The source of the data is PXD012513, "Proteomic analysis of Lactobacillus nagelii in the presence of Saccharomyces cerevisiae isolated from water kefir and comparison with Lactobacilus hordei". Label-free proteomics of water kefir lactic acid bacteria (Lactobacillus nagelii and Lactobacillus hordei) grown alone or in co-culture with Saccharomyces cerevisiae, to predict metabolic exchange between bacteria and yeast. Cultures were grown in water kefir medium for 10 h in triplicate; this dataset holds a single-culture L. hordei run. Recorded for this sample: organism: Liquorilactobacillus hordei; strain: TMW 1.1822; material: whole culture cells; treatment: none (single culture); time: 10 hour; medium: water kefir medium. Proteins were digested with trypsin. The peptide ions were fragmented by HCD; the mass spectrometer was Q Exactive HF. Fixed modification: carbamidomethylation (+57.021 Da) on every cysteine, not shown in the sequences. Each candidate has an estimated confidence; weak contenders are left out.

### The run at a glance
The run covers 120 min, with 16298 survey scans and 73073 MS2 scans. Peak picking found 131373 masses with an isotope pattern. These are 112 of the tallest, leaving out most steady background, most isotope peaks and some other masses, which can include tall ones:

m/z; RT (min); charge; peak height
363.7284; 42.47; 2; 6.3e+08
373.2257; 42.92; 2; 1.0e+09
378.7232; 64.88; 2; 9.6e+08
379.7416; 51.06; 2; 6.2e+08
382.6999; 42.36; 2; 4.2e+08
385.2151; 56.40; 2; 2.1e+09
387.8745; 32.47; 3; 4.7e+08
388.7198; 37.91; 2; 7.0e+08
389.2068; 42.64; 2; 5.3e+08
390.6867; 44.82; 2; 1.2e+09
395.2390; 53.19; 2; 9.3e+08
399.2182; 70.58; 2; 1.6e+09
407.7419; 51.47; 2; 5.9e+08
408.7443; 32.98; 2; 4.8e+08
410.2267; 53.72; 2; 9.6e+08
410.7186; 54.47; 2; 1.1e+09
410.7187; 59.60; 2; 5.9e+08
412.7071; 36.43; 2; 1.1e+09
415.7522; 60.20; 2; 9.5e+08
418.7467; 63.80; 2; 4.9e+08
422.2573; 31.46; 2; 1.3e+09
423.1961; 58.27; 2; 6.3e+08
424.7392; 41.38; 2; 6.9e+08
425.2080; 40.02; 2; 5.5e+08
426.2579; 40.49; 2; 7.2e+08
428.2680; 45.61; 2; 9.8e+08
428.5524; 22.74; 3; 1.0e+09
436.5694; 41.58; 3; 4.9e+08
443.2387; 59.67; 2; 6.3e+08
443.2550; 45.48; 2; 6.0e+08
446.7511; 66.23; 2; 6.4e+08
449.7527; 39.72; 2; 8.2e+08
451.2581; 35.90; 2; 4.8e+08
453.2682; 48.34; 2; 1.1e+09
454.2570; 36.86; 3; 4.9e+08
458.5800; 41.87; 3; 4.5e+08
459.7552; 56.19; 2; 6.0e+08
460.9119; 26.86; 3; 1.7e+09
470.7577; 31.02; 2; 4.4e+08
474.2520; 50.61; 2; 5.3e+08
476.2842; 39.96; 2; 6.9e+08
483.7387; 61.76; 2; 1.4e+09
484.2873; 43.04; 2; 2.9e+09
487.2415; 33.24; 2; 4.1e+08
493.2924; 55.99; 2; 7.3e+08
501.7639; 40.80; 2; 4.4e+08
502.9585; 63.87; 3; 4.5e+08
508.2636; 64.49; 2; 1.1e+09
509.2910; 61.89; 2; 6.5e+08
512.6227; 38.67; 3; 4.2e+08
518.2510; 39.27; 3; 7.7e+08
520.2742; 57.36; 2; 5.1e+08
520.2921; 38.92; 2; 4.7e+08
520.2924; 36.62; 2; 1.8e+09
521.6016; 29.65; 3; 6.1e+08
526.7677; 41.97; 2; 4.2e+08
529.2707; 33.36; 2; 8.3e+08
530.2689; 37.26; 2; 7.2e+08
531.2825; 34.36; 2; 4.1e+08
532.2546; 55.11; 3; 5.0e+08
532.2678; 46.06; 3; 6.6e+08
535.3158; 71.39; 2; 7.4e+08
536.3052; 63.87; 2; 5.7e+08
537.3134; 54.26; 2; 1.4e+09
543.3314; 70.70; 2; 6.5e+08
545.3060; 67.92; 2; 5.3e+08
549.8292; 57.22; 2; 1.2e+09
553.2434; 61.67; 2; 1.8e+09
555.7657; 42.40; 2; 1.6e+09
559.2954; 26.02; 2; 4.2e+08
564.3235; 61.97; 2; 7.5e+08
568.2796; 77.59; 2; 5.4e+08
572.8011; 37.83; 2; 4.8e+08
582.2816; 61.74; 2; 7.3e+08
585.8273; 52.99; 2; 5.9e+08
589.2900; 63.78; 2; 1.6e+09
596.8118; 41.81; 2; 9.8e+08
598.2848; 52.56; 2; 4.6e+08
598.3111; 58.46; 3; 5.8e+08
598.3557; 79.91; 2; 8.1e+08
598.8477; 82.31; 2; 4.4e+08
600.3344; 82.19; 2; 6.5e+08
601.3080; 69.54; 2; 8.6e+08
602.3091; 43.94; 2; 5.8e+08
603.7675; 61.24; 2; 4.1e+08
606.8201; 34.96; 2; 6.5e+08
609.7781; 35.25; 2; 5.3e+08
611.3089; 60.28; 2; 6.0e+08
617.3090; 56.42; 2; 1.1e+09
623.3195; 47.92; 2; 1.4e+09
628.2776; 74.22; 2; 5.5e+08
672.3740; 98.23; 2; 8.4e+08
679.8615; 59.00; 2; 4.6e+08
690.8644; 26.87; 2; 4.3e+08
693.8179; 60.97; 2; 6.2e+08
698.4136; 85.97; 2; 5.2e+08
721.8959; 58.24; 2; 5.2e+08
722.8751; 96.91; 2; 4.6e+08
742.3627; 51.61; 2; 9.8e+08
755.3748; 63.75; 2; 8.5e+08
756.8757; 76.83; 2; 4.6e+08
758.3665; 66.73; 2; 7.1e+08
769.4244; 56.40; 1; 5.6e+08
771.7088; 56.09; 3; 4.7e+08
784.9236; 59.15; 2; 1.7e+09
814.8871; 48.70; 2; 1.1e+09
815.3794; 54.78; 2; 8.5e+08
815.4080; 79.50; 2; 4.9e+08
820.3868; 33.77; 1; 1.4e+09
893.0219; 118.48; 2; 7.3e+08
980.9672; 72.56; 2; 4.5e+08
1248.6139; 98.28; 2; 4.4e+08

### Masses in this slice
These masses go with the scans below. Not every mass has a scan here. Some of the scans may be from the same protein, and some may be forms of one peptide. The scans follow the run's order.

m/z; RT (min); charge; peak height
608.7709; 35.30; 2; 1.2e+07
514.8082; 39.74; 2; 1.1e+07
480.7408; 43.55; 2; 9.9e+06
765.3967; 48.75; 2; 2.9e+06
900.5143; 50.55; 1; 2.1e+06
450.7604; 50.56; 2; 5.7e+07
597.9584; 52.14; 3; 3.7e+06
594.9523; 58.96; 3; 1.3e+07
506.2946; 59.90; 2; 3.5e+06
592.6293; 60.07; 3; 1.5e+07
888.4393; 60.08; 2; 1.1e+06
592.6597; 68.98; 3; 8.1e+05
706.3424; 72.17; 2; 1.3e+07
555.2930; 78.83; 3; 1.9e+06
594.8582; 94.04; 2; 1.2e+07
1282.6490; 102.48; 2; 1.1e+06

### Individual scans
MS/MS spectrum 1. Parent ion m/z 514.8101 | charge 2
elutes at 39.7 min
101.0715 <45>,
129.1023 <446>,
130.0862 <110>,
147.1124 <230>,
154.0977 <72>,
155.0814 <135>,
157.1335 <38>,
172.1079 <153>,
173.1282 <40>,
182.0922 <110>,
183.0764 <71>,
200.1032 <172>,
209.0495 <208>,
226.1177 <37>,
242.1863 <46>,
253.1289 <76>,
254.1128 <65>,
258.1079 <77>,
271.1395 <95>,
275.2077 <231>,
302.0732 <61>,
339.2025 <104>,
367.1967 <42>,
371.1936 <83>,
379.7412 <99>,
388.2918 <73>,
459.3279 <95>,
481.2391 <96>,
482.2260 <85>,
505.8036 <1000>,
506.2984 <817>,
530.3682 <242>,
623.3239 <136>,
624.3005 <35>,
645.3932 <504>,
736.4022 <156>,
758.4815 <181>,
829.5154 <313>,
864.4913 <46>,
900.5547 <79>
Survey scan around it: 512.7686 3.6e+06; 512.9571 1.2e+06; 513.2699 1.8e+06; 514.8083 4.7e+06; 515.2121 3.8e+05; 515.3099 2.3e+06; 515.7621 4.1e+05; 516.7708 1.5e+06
Peptide call: QAALDAALKK
Estimated probability: 99%
Protein: Protein RecA (recA, A0A3Q8C900, Liquorilactobacillus hordei)
Annotated peaks:
y1	147.11
y2	275.21
y3	388.29
y4	459.33
y5	530.37
y6	645.39
y7	758.48
y7 2+	379.74
y8	829.52
y9	900.55
b2	200.10
b3	271.14
y1-H2O	129.10
y1-NH3	130.09
b2-H2O	182.09
b2-NH3	183.08
b3-H2O	253.13
b3-NH3	254.11
b4-NH3	367.20
b5-H2O	481.24
b5-NH3	482.23
b7-H2O	623.32
b7-NH3	624.30
b8-H2O	736.40
b9-H2O	864.49
a1	101.07
a2	172.11
precursor-H2O 2+	505.80
precursor-NH3 2+	506.30
internal LK	242.19
internal DAA	258.11
internal AALD	371.19

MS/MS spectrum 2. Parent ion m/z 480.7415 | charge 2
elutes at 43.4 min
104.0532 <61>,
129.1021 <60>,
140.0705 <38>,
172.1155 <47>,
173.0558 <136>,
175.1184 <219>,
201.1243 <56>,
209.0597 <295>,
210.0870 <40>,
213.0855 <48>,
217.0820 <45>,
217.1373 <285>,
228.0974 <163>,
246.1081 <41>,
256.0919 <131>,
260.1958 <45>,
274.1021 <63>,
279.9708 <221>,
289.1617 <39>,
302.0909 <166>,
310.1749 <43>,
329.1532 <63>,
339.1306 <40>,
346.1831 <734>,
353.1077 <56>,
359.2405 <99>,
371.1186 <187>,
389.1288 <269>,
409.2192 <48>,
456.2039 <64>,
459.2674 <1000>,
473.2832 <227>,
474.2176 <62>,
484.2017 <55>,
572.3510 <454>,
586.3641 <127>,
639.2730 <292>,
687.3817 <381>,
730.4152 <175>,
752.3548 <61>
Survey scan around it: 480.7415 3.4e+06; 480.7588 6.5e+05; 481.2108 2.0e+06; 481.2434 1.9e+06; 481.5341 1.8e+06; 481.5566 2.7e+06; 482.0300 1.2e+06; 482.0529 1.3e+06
Peptide call: DGTDIIGNR
Estimated probability: 99%
Protein: Protein RecA (recA, A0A3Q8C900, Liquorilactobacillus hordei)
Annotated peaks:
y1	175.12
y2	289.16
y3	346.18
y4	459.27
y5	572.35
y6	687.38
b2	173.06
b3	274.10
b4	389.13
y3-NH3	329.15
b3-H2O	256.09
b4-H2O	371.12
b5-H2O	484.20
a3	246.11
internal TD	217.08

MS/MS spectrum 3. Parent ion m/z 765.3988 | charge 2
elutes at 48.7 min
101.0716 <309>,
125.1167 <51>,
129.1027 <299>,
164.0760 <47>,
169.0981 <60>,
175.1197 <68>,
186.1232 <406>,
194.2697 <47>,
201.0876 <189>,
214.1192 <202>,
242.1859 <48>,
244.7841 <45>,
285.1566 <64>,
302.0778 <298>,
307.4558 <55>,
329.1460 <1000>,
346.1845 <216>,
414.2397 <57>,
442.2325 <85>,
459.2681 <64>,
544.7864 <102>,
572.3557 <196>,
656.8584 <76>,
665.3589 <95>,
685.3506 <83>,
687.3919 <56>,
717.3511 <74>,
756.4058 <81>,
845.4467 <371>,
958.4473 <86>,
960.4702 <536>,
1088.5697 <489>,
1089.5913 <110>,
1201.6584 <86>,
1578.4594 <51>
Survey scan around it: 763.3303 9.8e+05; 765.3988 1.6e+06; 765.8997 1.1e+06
Relative to scan 2, this peptide measures about 569.31 Da heavier. Recurring here: that scan's y1, y3, y4 and y5. Shifted by that mass: that scan's b4 to 958.45 (b9 here).
Peptide call: AEQIKDGTDIIGNR
Estimated probability: 99%
Protein: Protein RecA (recA, A0A3Q8C900, Liquorilactobacillus hordei)
Annotated peaks:
y1	175.12
y3	346.18
y4	459.27
y5	572.36
y8	845.45
y9	960.47
y10	1088.57
y10 2+	544.79
y11	1201.66
y12 2+	665.36
b2	201.09
b3	329.15
b4	442.23
b6	685.35
b9	958.45
y12-NH3 2+	656.86
precursor-H2O 2+	756.41
internal IK	242.19
internal IGN	285.16
Q immonium	101.07

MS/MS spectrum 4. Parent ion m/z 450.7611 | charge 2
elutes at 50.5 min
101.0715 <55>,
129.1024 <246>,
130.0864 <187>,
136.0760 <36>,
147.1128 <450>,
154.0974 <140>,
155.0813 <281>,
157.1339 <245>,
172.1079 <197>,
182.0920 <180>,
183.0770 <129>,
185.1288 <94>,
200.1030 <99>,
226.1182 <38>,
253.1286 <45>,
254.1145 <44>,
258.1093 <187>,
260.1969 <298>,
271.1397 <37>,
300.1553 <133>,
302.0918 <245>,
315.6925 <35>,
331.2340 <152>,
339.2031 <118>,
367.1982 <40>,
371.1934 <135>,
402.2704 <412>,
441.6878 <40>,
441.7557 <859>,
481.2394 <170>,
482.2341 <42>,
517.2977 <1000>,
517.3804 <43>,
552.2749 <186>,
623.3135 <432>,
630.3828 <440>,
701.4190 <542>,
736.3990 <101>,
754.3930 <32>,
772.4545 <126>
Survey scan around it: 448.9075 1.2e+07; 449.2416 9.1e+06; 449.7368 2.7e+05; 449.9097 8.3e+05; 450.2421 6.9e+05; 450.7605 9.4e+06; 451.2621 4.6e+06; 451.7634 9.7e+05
Against scan 1, the neutral mass is about 128.10 Da lighter. Shared peaks include scan 1's b2, b3 and y1. Moved by the same mass: scan 1's y3 to 260.20 (y2 here), y4 to 331.23 (y3 here), y5 to 402.27 (y4 here), y6 to 517.30 (y5 here), y7 to 630.38 (y6 here).
Peptide call: QAALDAALK
Estimated probability: 99%
Protein: Protein RecA (recA, A0A3Q8C900, Liquorilactobacillus hordei)
Annotated peaks:
y1	147.11
y2	260.20
y3	331.23
y4	402.27
y5	517.30
y6	630.38
y6 2+	315.69
y7	701.42
y8	772.45
b2	200.10
b3	271.14
y1-H2O	129.10
y1-NH3	130.09
b2-H2O	182.09
b2-NH3	183.08
b3-H2O	253.13
b3-NH3	254.11
b4-NH3	367.20
b5-H2O	481.24
b6-H2O	552.27
b7-H2O	623.31
b8-H2O	736.40
a1	101.07
a2	172.11
precursor-H2O 2+	441.76
internal AL-CO	157.13
internal AL	185.13
internal DAA	258.11
internal ALD	300.16
internal AALD	371.19

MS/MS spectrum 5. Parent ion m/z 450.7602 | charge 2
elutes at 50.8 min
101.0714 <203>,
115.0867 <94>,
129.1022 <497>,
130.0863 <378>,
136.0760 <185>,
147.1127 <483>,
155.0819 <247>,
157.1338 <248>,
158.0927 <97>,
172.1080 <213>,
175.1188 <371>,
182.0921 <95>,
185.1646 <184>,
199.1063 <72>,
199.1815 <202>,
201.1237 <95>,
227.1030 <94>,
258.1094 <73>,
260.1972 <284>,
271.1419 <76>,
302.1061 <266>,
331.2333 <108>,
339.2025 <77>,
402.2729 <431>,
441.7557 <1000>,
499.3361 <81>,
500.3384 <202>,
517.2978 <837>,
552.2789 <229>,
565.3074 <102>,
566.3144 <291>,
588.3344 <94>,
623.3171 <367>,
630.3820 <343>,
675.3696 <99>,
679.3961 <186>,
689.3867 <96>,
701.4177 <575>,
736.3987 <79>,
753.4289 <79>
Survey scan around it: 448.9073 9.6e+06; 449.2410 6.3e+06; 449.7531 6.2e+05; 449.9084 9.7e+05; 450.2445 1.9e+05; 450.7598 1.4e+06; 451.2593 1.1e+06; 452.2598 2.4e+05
The same precursor as scan 4 and at about the same time. The peaks in common include that scan's b3, y1, y2, y3, y4, y5, y6 and y7.
Peptide call: QAALDAALK
Estimated probability: 99%
Protein: Protein RecA (recA, A0A3Q8C900, Liquorilactobacillus hordei)
Annotated peaks:
y1	147.11
y2	260.20
y3	331.23
y4	402.27
y5	517.30
y6	630.38
y7	701.42
b3	271.14
y1-H2O	129.10
y1-NH3	130.09
b2-H2O	182.09
b6-H2O	552.28
b7-H2O	623.32
b8-H2O	736.40
a1	101.07
a2	172.11
precursor-H2O 2+	441.76
internal DAA	258.11

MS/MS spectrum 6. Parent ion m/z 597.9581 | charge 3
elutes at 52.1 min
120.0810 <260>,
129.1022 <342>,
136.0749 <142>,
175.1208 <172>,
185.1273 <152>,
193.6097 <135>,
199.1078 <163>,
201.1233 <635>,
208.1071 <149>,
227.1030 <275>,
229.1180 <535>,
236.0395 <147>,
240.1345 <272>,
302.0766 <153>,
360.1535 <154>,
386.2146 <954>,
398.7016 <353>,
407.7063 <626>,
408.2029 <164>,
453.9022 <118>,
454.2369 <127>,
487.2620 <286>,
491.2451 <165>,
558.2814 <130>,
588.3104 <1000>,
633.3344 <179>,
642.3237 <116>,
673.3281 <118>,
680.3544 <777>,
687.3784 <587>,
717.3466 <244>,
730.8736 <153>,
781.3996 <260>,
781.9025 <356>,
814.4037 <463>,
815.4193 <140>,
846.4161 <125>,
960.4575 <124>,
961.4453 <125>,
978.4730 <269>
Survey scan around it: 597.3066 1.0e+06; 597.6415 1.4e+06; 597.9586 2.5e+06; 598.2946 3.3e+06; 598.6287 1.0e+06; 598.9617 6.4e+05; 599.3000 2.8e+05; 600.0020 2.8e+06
Peptide call: EKVGVM(ox)FGNPETTPGGR
Estimated probability: 90%
Protein: Protein RecA (recA, A0A3Q8C900, Liquorilactobacillus hordei)
Annotated peaks:
y1	175.12
y4	386.21
y4 2+	193.61
y5	487.26
y6	588.31
y7	717.35
y8	814.40
y8 2+	407.71
b9	978.47
y8-H2O 2+	398.70
b2-H2O	240.13
b4-NH3 2+	199.11
b6-H2O	642.32
b8-H2O	846.42
b9-H2O	960.46
b9-NH3	961.45
internal PE	227.10
F immonium	120.08

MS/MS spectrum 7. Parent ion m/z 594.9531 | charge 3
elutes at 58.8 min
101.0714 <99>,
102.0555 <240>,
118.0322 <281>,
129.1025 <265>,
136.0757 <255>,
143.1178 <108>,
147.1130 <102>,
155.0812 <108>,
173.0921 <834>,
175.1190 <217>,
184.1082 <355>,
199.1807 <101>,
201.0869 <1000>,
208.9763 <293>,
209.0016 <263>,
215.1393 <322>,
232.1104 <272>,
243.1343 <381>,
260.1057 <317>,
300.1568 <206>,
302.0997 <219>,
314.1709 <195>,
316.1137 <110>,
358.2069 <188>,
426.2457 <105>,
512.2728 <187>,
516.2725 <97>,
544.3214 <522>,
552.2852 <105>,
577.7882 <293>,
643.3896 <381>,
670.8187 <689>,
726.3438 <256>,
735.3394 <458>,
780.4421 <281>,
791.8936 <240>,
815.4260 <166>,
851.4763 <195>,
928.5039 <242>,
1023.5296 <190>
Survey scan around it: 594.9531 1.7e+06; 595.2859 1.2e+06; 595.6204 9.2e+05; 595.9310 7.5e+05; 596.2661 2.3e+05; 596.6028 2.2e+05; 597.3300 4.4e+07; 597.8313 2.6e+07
Peptide call: AEIEGEMGDAHVGLQAR
Estimated probability: 99%
Protein: Protein RecA (recA, A0A3Q8C900, Liquorilactobacillus hordei)
Annotated peaks:
y1	175.12
y5	544.32
y6	643.39
y7	780.44
y8	851.48
y8 2+	426.25
y10	1023.53
y10 2+	512.27
y11 2+	577.79
y13 2+	670.82
y14 2+	735.34
y15 2+	791.89
b2	201.09
b3	314.17
y14-H2O 2+	726.34
a2	173.09
internal EI-CO	215.14
internal EI	243.13
internal IEG	300.16
internal EGE	316.11
Q immonium	101.07
E immonium	102.06

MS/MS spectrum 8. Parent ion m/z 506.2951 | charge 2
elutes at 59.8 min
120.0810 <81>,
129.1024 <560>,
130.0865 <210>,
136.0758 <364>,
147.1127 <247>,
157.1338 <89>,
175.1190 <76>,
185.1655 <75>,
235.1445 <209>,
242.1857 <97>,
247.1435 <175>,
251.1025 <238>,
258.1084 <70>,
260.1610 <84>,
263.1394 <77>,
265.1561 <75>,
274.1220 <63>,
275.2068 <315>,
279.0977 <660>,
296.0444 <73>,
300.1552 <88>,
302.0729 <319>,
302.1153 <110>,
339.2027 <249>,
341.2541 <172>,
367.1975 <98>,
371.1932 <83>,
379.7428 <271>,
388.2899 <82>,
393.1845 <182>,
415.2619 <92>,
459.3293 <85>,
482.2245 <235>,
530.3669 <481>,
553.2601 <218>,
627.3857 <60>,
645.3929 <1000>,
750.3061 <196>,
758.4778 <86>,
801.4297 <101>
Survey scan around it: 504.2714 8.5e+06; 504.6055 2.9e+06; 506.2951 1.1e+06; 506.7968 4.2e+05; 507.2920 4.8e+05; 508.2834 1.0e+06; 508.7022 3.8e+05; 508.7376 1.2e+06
Against scan 1, this peptide measures about 17.03 Da lighter. The peaks in common include that scan's y1, y2, y3, y4, y5, y6, y7 and y7 2+.
Peptide call: (pyro)-QAALDAALKK
Estimated probability: 99%
Protein: Protein RecA (recA, A0A3Q8C900, Liquorilactobacillus hordei)
Annotated peaks:
y1	147.11
y2	275.21
y3	388.29
y4	459.33
y5	530.37
y6	645.39
y7	758.48
y7 2+	379.74
y8 2+	415.26
b4	367.20
b5	482.22
b6	553.26
y1-H2O	129.10
y1-NH3	130.09
y6-H2O	627.39
a4	339.20
internal LK	242.19
internal DAA	258.11
internal ALD	300.16
internal AALD	371.19

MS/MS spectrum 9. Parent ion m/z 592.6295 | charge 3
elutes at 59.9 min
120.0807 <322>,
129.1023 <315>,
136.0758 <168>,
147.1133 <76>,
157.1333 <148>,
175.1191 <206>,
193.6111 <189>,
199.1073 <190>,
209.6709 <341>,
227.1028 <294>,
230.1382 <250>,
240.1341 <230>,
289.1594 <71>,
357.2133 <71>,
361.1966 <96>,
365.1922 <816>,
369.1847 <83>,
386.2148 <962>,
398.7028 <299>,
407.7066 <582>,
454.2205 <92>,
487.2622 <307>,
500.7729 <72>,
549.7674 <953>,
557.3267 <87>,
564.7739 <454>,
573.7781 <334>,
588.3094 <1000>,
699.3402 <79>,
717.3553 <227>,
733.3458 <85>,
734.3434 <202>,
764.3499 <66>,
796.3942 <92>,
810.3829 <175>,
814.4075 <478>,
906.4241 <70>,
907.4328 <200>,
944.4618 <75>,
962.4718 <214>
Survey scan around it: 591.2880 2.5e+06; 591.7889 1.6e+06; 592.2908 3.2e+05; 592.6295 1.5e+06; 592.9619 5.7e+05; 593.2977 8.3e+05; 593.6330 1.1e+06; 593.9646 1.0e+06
Compared with scan 6, this peptide measures about 15.99 Da lighter. Shared peaks include that scan's y1, y4, y4 2+, y5, y6, y7, y8 and y8 2+. Shifted by that mass: that scan's b9 to 962.47.
Peptide call: EKVGVMFGNPETTPGGR
Estimated probability: 99%
Protein: Protein RecA (recA, A0A3Q8C900, Liquorilactobacillus hordei)
Annotated peaks:
y1	175.12
y3	289.16
y4	386.21
y4 2+	193.61
y5	487.26
y6	588.31
y7	717.36
y8	814.41
y8 2+	407.71
b3	357.21
b9	962.47
y4-NH3	369.18
y7-H2O	699.34
y8-H2O	796.39
y8-H2O 2+	398.70
b2-H2O	240.13
b4-NH3 2+	199.11
b9-H2O	944.46
internal PE	227.10
F immonium	120.08

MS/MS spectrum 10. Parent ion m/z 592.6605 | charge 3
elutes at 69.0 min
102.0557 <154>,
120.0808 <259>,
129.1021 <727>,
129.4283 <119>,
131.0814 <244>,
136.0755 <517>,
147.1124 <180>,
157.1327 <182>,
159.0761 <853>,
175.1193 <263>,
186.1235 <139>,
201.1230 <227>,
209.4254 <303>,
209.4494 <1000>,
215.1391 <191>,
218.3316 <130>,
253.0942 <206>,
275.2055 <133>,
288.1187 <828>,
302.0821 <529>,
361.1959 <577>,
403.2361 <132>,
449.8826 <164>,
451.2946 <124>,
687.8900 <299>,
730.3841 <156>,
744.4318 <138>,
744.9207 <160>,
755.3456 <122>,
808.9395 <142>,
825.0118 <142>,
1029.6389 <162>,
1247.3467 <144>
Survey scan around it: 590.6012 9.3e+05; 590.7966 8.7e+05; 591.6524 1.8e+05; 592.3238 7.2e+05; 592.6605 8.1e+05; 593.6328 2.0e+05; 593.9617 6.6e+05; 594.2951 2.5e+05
Peptide call: TGELVDMAVEKDIVKK as its M+1 isotope
Estimated probability: 90%
Protein: Protein RecA (recA, A0A3Q8C900, Liquorilactobacillus hordei)
Annotated peaks:
y1	147.11
y2	275.21
y9	1029.64
y12 2+	687.89
y13 2+	744.43
y14 2+	808.94
b2	159.08
b3	288.12
y1-H2O	129.10
a2	131.08
E immonium	102.06

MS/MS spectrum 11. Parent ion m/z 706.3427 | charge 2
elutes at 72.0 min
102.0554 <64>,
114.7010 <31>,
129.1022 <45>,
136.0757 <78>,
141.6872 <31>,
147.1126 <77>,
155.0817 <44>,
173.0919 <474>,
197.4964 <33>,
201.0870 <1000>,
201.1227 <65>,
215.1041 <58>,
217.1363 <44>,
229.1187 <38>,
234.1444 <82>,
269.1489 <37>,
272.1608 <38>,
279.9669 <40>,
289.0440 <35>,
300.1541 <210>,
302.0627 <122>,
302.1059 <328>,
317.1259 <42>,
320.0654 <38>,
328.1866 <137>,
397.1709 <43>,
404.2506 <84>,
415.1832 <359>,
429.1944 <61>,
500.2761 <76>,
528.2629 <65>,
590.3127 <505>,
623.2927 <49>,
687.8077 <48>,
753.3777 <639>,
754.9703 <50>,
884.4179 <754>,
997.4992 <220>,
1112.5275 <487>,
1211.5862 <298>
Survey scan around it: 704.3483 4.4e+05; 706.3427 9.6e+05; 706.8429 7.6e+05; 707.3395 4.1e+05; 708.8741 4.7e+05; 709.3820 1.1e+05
Peptide call: AEVDIMYGEGISK
Estimated probability: 99%
Protein: Protein RecA (recA, A0A3Q8C900, Liquorilactobacillus hordei)
Annotated peaks:
y1	147.11
y2	234.14
y4	404.25
y6	590.31
y7	753.38
y8	884.42
y9	997.50
y10	1112.53
y11	1211.59
b2	201.09
b3	300.15
b4	415.18
b5	528.26
y1-H2O	129.10
b4-H2O	397.17
a2	173.09
a3	272.16
internal IS	201.12
internal VD	215.10
internal EV	229.12
internal VDI	328.19
E immonium	102.06
Y immonium	136.08

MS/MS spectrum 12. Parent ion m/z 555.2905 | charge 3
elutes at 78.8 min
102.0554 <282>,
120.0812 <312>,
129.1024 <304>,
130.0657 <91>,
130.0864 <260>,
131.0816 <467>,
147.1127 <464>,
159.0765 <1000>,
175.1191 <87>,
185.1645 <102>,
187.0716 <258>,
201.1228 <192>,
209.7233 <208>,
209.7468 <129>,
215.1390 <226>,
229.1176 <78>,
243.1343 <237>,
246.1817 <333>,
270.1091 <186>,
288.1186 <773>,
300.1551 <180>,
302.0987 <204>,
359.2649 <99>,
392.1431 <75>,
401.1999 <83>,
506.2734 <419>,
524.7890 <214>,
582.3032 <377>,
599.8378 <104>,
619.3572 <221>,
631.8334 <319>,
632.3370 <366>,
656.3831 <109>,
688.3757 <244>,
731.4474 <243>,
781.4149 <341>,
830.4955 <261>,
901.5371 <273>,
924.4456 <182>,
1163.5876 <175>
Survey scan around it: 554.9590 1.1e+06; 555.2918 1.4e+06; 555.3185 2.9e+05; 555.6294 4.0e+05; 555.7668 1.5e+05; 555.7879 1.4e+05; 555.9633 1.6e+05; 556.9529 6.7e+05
Peptide call: TGELVDM(ox)AVEKDIVK as its M+1 isotope
Estimated probability: 99%
Protein: Protein RecA (recA, A0A3Q8C900, Liquorilactobacillus hordei)
Annotated peaks:
y1	147.11
y2	246.18
y3	359.26
y7	830.50
y8	901.54
y9 2+	524.79
y10	1163.59
y10 2+	582.30
y11 2+	631.83
y12 2+	688.38
y14 2+	781.41
b2	159.08
b3	288.12
b4	401.20
y1-H2O	129.10
y1-NH3	130.09
y11-CH4SO 2+	599.84
y12-CH4SO 2+	656.38
b3-H2O	270.11
a2	131.08
internal GE	187.07
internal VE-CO	201.12
internal EL-CO	215.14
internal VE	229.12
internal EL	243.13
internal GEL	300.16
E immonium	102.06
y11 2+ 13C	632.34

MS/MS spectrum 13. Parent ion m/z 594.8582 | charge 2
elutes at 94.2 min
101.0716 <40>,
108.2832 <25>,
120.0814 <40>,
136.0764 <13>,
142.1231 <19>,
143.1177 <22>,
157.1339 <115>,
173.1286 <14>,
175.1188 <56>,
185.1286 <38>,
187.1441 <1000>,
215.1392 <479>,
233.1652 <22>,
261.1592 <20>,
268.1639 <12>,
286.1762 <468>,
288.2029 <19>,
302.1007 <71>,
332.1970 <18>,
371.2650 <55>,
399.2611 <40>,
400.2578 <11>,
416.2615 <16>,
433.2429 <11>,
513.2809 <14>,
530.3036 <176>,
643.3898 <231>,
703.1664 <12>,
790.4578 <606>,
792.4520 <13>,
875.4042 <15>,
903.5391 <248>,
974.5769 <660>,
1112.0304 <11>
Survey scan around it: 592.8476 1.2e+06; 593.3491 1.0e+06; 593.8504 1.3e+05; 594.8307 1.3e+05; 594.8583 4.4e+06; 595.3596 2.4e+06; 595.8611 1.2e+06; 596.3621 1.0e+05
Peptide call: TIAIFINQIR
Estimated probability: 99%
Protein: Protein RecA (recA, A0A3Q8C900, Liquorilactobacillus hordei)
Annotated peaks:
y1	175.12
y2	288.20
y3	416.26
y4	530.30
y5	643.39
y6	790.46
y7	903.54
y8	974.58
b2	215.14
b3	286.18
b4	399.26
y4-NH3	513.28
b3-H2O	268.16
a2	187.14
a4	371.27
internal IA-CO	157.13
internal IA	185.13
internal IF-CO	233.17
internal IF	261.16
internal AIF	332.20
Q immonium	101.07
F immonium	120.08

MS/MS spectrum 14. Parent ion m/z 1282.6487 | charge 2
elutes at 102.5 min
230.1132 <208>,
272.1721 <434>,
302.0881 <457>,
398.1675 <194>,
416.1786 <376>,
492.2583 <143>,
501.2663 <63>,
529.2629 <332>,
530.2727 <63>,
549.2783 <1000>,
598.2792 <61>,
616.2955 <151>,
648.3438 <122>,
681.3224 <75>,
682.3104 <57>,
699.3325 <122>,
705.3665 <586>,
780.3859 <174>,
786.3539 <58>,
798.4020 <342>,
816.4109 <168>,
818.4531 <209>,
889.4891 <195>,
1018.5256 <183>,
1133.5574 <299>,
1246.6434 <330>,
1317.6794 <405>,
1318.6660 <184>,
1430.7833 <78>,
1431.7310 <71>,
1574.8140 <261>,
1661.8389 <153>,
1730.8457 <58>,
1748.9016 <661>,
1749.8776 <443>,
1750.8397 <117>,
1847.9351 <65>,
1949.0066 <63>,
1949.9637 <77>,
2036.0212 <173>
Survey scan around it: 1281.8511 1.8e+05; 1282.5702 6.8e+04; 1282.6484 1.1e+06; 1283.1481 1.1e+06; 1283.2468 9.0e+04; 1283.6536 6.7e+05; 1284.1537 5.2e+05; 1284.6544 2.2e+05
Peptide call: ADTQISTVSSGSLALDEALGVGGYPR
Estimated probability: 99%
Protein: Protein RecA (recA, A0A3Q8C900, Liquorilactobacillus hordei)
Annotated peaks:
y2	272.17
y4	492.26
y5	549.28
y6	648.34
y7	705.37
y8	818.45
y9	889.49
y10	1018.53
y11	1133.56
y12	1246.64
y13	1317.68
y14	1430.78
y16	1574.81
y17	1661.84
y18	1748.90
y19	1847.94
y20	1949.01
y21	2036.02
b4	416.18
b5	529.26
b6	616.30
b8	816.41
b14	1318.67
b15	1431.73
y18-H2O	1730.85
b4-H2O	398.17
b6-H2O	598.28
b7-H2O	699.33
b8-H2O	798.40
a5	501.27
internal TQ	230.11

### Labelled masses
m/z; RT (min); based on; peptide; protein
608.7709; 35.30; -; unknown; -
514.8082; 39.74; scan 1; QAALDAALKK; recA
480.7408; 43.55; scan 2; DGTDIIGNR; recA
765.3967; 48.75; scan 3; AEQIKDGTDIIGNR; recA
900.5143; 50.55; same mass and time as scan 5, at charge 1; QAALDAALK; recA
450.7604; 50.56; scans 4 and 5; QAALDAALK; recA
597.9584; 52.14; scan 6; EKVGVM(ox)FGNPETTPGGR; recA
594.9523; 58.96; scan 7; AEIEGEMGDAHVGLQAR; recA
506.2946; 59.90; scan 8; (pyro)-QAALDAALKK; recA
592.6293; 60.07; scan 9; EKVGVMFGNPETTPGGR; recA
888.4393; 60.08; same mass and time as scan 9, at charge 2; EKVGVMFGNPETTPGGR; recA
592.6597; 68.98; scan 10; TGELVDMAVEKDIVKK as its M+1 isotope; recA
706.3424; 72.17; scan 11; AEVDIMYGEGISK; recA
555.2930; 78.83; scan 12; TGELVDM(ox)AVEKDIVK as its M+1 isotope; recA
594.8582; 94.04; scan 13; TIAIFINQIR; recA
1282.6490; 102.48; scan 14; ADTQISTVSSGSLALDEALGVGGYPR; recA

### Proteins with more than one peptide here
- Scans 1, 2, 3, 4, 5, 6, 7, 8, 9, 10, 11, 12, 13 and 14: 11 peptides of Protein RecA (recA, A0A3Q8C900, Liquorilactobacillus hordei). These scans cover residues 6-15, 32-57, 152-168, 186-212, 227-240 and 257-285 of its 348 residues.